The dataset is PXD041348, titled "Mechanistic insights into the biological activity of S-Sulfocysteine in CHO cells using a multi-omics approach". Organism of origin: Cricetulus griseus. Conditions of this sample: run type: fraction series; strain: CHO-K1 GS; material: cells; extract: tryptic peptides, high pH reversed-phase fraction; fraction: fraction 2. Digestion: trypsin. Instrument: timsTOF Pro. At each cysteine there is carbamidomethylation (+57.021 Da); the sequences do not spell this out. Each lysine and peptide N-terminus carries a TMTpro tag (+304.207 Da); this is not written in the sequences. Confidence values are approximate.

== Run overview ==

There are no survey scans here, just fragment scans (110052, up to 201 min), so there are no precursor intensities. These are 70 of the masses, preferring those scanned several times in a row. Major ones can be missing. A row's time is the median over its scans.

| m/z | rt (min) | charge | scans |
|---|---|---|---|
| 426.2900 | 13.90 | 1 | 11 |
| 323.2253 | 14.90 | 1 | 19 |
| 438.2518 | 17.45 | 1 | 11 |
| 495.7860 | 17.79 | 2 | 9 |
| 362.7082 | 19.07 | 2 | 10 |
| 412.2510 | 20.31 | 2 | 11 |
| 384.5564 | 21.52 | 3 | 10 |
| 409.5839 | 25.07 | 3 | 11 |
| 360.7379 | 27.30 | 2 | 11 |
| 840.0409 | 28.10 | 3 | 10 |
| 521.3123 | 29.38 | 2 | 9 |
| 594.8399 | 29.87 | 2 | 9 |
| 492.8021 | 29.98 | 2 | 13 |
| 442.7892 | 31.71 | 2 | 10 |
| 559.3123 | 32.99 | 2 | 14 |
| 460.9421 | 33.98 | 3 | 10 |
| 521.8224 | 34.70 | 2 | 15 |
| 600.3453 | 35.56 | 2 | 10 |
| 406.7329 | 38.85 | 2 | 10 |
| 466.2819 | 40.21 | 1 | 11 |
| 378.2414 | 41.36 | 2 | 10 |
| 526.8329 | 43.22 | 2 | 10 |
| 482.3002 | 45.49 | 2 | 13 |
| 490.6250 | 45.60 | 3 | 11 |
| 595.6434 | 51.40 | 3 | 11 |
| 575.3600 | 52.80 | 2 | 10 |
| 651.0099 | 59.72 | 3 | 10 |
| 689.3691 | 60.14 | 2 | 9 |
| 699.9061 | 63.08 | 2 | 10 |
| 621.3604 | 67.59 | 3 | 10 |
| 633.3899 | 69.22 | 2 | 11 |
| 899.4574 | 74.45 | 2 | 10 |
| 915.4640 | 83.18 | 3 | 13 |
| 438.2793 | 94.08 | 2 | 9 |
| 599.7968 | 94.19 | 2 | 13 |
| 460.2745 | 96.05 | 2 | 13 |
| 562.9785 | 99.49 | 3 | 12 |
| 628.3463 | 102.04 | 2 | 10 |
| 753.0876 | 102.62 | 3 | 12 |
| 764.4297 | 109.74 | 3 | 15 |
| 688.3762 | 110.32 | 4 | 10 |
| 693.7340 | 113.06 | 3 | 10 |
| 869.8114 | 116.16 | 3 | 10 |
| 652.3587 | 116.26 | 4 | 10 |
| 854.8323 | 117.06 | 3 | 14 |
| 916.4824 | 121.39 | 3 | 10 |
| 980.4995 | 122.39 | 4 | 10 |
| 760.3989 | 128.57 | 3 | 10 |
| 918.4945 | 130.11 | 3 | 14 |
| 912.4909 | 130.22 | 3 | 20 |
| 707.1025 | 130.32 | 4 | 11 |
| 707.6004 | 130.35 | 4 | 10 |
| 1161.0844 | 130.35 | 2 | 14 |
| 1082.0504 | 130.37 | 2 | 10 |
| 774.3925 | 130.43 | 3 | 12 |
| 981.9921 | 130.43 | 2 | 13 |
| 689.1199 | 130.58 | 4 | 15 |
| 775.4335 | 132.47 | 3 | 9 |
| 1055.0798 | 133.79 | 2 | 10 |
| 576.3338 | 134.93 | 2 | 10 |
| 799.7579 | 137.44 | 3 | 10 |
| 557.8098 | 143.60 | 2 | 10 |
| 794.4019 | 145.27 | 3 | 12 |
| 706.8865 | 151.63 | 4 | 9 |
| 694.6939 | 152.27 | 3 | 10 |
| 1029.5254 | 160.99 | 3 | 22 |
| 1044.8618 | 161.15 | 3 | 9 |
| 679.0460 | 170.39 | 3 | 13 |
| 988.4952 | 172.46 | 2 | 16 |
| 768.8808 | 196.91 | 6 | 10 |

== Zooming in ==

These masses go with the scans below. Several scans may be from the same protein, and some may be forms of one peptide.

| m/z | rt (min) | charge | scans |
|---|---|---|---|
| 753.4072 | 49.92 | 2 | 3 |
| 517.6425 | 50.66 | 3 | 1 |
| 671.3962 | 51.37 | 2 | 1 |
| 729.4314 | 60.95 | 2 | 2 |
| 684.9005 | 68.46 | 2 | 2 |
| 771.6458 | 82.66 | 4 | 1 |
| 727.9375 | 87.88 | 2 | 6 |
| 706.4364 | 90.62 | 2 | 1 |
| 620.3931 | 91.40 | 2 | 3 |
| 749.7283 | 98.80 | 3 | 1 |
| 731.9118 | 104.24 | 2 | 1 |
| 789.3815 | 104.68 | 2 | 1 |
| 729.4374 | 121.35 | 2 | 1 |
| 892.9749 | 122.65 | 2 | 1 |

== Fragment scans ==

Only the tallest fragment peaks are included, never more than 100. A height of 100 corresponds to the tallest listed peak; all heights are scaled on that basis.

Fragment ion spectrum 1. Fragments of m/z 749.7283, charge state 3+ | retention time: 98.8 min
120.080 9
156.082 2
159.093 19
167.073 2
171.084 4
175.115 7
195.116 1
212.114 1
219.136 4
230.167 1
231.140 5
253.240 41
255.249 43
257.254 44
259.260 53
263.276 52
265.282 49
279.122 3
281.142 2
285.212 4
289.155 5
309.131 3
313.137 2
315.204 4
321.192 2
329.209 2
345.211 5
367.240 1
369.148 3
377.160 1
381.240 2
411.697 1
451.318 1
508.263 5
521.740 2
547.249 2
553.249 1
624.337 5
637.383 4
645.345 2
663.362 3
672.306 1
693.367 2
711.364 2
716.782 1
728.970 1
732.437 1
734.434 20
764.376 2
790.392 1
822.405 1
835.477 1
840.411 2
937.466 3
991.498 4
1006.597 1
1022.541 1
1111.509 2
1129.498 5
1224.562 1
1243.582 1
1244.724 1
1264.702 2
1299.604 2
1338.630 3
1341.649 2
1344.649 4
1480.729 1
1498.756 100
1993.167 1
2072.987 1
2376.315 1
First choice: SMTSESDSIGLTPGEK
Match confidence: good, 90%
Peak labels: 451.318 is y(1), 624.337 is b(3), 637.383 is y(3), 711.364 is b(4), 734.434 is y(4), 822.405 is b(5)-H2O, 835.477 is y(5), 840.411 is b(5), 1129.498 is b(8), 1224.562 is b(9)-H2O, 1299.604 is b(10)

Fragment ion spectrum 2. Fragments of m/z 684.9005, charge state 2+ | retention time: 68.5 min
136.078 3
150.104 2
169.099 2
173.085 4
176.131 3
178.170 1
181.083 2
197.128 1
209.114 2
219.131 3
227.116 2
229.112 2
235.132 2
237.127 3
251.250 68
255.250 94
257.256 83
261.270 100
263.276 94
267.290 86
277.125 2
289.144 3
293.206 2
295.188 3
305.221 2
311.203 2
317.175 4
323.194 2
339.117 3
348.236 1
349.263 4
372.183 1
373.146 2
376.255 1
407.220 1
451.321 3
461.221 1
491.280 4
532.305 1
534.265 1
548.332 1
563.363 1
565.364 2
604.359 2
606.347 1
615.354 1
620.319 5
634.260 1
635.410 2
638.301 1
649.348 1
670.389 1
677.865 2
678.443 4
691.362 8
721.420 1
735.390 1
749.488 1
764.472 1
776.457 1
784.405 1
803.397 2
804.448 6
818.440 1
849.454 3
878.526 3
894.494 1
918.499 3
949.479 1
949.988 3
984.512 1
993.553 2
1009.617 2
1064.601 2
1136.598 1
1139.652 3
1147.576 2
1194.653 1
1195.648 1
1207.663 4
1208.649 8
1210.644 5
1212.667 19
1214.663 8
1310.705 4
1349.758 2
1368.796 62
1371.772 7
First choice: ADEALNK
Match confidence: good, 90%
Peak labels: 376.255 is b(1), 451.321 is y(1), 491.280 is b(2), 548.332 is y(2)-NH3, 565.364 is y(2), 620.319 is b(3), 678.443 is y(3), 691.362 is b(4), 749.488 is y(4), 804.448 is b(5), 878.526 is y(5), 918.499 is b(6), 993.553 is y(6), 1368.796 is parent

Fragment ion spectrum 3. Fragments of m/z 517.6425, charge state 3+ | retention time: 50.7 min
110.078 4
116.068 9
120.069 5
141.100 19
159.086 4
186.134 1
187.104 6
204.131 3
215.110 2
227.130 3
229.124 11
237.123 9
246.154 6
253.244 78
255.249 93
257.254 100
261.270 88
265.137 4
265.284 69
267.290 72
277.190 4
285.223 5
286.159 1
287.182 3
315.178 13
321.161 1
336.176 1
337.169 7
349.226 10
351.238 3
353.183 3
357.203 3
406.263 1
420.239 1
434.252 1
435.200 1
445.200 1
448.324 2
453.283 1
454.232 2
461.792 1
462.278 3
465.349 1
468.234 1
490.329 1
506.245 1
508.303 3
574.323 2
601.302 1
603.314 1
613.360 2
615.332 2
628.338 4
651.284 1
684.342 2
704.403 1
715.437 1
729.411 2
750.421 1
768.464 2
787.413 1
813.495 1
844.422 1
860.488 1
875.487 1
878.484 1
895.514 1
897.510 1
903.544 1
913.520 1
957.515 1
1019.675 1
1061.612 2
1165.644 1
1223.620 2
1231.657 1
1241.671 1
First choice: unidentified

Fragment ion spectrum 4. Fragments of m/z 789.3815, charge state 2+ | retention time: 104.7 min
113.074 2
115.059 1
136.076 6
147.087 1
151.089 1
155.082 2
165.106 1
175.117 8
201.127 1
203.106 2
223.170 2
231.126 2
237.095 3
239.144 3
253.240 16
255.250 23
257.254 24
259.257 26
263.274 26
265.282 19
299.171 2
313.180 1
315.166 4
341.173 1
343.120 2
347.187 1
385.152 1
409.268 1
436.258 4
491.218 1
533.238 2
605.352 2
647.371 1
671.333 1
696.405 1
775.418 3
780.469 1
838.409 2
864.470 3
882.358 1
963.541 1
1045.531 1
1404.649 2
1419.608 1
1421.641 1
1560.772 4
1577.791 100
First choice: MFLYADNEDR
Match confidence: good, 90%
Peak labels: 136.076 is Y immonium, 175.117 is y(1), 436.258 is b(1), 533.238 is y(4), 696.405 is b(3), 882.358 is y(7), 1045.531 is b(6)

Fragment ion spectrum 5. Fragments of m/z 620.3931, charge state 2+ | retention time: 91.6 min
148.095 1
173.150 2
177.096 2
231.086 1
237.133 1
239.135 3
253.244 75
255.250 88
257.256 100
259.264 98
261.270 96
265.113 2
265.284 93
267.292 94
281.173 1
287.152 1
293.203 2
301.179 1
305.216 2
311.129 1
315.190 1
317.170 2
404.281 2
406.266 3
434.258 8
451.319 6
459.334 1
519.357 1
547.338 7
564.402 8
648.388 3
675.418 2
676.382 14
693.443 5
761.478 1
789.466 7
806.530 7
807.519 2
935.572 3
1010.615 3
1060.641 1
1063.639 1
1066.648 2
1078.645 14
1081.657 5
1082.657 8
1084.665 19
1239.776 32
First choice: none found

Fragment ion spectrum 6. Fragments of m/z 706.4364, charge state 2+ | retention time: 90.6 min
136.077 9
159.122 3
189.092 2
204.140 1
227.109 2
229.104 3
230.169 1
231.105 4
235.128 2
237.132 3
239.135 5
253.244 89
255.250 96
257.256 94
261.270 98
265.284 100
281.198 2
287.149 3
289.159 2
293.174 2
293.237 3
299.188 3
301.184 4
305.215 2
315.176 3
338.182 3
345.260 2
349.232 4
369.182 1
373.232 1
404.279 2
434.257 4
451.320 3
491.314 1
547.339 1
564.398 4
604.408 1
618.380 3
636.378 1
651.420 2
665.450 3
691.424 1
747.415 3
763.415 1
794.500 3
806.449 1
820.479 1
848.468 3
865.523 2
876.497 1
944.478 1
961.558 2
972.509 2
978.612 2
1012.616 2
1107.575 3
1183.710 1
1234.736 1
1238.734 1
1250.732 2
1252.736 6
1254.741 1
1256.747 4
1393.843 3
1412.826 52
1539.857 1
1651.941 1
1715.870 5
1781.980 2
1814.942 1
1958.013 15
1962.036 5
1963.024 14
First choice: ELAETIK
Match confidence: good, 90%
Peak labels: 305.215 is whole tag, 434.257 is b(1), 451.320 is y(1), 547.339 is b(2), 564.398 is y(2), 618.380 is b(3), 665.450 is y(3), 747.415 is b(4), 794.500 is y(4), 848.468 is b(5), 865.523 is y(5), 961.558 is b(6), 978.612 is y(6)
Probable second peptide in the scan: VSISEGDDKIEYR, charge 3, m/z 707.05; its peaks: 338.182 is y(2), 491.314 is b(2), 1012.616 is y(5), 1539.857 is b(9), 1715.870 is y(12), 1781.980 is b(11)

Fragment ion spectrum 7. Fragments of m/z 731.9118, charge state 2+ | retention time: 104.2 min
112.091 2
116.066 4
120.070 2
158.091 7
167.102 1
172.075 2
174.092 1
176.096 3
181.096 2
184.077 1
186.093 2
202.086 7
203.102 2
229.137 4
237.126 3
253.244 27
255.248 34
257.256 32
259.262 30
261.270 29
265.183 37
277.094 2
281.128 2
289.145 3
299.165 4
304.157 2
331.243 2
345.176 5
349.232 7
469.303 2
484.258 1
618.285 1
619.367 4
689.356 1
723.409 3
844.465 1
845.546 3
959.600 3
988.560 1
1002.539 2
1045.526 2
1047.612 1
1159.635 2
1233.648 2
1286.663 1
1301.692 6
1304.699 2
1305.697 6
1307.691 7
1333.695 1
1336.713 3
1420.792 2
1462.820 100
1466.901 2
First choice: LSNLINAEER
Match confidence: good, 90%
Peak labels: 158.091 is y(1)-NH3, 304.157 is y(2), 618.285 is y(5), 619.367 is b(3), 723.409 is parent-NH3²⁺, 844.465 is y(7), 845.546 is b(5), 959.600 is b(6), 1045.526 is y(9), 1462.820 is parent

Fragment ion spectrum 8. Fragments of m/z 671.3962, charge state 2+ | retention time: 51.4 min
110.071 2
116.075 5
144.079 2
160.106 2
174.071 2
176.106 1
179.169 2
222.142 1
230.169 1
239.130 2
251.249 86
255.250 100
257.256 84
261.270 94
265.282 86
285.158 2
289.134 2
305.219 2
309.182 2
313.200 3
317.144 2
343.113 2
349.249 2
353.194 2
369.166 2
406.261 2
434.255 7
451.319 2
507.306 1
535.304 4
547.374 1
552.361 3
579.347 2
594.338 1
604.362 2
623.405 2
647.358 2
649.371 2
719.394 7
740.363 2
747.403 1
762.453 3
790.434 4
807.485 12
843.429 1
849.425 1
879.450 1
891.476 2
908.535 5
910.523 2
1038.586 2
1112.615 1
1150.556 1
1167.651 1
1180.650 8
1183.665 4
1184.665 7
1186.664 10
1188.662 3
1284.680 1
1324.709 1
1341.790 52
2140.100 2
First choice: ETPSATK
Match confidence: good, 90%
Peak labels: 406.261 is a(1), 434.255 is b(1), 451.319 is y(1), 507.306 is a(2), 535.304 is b(2), 552.361 is y(2), 604.362 is a(3), 623.405 is y(3), 719.394 is b(4), 790.434 is b(5), 807.485 is y(5), 891.476 is b(6), 908.535 is y(6), 1341.790 is parent

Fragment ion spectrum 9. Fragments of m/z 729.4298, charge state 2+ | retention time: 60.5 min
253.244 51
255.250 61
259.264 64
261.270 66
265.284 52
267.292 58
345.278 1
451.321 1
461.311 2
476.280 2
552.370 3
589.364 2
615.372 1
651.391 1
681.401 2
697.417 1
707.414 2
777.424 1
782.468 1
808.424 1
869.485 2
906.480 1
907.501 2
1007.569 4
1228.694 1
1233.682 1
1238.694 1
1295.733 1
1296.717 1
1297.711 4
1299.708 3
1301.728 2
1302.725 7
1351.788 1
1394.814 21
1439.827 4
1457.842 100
First choice: GNLSTETK
Match confidence: good, 90%
Peak labels: 451.321 is y(1), 476.280 is b(2), 552.370 is y(2), 589.364 is b(3), 681.401 is y(3), 782.468 is y(4), 869.485 is y(5), 906.480 is b(6), 1457.842 is parent

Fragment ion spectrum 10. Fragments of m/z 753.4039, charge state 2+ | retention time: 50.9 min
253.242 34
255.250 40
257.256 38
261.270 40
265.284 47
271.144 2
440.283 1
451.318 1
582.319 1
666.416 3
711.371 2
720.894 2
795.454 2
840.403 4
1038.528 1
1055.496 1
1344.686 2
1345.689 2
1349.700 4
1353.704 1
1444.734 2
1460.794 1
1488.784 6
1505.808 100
First choice: YNEESQK
Match confidence: good, 90%
Peak labels: 440.283 is a(1), 451.318 is y(1), 582.319 is b(2), 666.416 is y(3), 711.371 is b(3), 795.454 is y(4), 840.403 is b(4), 1038.528 is y(6), 1055.496 is b(6), 1505.808 is parent

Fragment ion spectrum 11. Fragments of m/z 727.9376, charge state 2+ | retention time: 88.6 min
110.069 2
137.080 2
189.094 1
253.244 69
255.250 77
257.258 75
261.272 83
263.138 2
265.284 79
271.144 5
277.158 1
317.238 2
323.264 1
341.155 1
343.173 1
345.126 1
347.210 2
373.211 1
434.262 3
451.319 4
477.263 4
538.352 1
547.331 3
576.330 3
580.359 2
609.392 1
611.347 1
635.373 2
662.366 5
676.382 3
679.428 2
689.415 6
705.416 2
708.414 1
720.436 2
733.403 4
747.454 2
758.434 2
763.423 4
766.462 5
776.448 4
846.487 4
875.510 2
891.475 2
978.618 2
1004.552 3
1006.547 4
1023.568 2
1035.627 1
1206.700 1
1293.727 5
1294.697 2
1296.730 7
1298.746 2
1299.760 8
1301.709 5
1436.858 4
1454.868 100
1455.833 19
First choice: GDVISVEK
Match confidence: good, 90%
Peak labels: 451.319 is y(1), 477.263 is b(2), 547.331 is y(7)²⁺, 576.330 is b(3), 580.359 is y(2), 679.428 is y(3), 689.415 is b(4), 758.434 is b(5)-H2O, 766.462 is y(4), 776.448 is b(5), 875.510 is b(6), 978.618 is y(6), 1004.552 is b(7), 1454.868 is parent

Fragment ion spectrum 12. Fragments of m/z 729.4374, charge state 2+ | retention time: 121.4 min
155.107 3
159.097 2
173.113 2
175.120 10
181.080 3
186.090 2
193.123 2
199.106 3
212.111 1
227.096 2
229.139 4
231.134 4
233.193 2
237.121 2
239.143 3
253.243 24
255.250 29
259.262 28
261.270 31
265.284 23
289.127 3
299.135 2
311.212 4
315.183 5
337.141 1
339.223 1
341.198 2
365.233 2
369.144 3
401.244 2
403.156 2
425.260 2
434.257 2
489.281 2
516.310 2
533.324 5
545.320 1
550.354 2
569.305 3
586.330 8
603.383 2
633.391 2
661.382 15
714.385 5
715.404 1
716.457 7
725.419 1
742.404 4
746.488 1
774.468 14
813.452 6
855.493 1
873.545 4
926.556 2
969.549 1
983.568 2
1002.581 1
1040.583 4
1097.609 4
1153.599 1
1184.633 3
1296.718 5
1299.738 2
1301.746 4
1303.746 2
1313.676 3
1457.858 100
First choice: LANLPEEVIR
Match confidence: good, 90%
Peak labels: 175.120 is y(1), 516.310 is y(4), 603.383 is b(3), 716.457 is b(4), 742.404 is y(6), 855.493 is y(7), 969.549 is y(8), 1040.583 is y(9)

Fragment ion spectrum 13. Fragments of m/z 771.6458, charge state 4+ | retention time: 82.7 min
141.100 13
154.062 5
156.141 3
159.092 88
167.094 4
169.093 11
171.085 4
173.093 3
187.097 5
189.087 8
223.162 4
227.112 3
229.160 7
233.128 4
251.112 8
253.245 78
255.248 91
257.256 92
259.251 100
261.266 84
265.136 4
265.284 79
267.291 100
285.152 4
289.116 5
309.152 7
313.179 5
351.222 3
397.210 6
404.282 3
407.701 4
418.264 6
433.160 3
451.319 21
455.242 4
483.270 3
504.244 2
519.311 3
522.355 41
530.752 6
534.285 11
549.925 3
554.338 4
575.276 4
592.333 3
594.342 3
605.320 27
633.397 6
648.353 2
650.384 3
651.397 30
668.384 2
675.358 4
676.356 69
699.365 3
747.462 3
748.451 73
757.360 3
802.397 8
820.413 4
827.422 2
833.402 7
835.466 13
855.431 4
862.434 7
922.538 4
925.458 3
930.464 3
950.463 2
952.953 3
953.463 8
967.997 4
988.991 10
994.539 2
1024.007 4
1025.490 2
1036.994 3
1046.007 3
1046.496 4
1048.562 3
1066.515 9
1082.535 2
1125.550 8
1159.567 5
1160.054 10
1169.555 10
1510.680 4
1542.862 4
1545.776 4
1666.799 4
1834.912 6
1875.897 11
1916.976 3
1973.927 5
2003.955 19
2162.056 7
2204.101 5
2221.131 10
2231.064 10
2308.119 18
First choice: GGDAAWSEAGSESRPAAVSASSPEAK
Match confidence: firm, 99%
Peak labels: 159.092 is W immonium, 451.319 is y(1), 522.355 is y(2), 534.285 is b(3), 605.320 is b(4), 651.397 is y(3), 676.356 is b(5), 748.451 is y(4), 862.434 is b(6), 952.953 is b(17)²⁺, 967.997 is y(17)²⁺, 1036.994 is b(19)-H2O²⁺, 1046.007 is b(19)²⁺, 2003.955 is b(18), 2204.101 is y(20)-H2O, 2231.064 is b(21)-H2O

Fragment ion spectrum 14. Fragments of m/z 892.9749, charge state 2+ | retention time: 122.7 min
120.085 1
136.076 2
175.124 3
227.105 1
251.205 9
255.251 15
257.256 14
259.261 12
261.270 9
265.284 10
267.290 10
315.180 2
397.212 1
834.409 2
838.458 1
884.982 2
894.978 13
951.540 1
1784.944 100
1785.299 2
First choice: YQLEIPENFATR
Match confidence: tentative, 60%
Peak labels: 136.076 is Y immonium, 834.409 is y(7), 838.458 is b(4), 951.540 is b(5), 1784.944 is parent

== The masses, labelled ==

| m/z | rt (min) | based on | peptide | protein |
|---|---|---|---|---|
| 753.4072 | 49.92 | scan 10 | YNEESQK | Ilkap |
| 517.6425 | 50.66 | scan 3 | no label | - |
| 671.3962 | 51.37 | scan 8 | ETPSATK | Msh6 |
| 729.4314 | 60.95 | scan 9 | GNLSTETK | Msh6 |
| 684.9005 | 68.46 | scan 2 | ADEALNK | Msh6 |
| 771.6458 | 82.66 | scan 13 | GGDAAWSEAGSESRPAAVSASSPEAK | Msh6 |
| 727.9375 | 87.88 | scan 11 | GDVISVEK | Ilkap |
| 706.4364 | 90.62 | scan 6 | ELAETIK | Msh6 |
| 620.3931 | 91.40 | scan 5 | no label | - |
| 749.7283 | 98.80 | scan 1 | SMTSESDSIGLTPGEK | Msh6 |
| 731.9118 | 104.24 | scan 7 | LSNLINAEER | Msh6 |
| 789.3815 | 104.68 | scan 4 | MFLYADNEDR | Vta1 |
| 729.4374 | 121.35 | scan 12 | LANLPEEVIR | Msh6 |
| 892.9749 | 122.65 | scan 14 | YQLEIPENFATR (uncertain) | Msh6, if the peptide is right |

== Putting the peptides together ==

- Scans 1, 2, 6, 7, 8, 9, 12 and 13: 8 peptides of DNA mismatch repair protein (Msh6, A0A9J7JJD7). These scans cover residues 42-67, 178-184, 316-322, 597-604, 658-673, 1012-1021, 1232-1238 and 1303-1312 of its 1358 residues. Scan 14 may belong here too.
- Scans 10 and 11: 2 peptides of Integrin-linked kinase-associated serine/threonine phosphatase 2C (Ilkap, A0A8C2LJ92). These scans cover residues 178-185 and 244-250 of its 392 residues.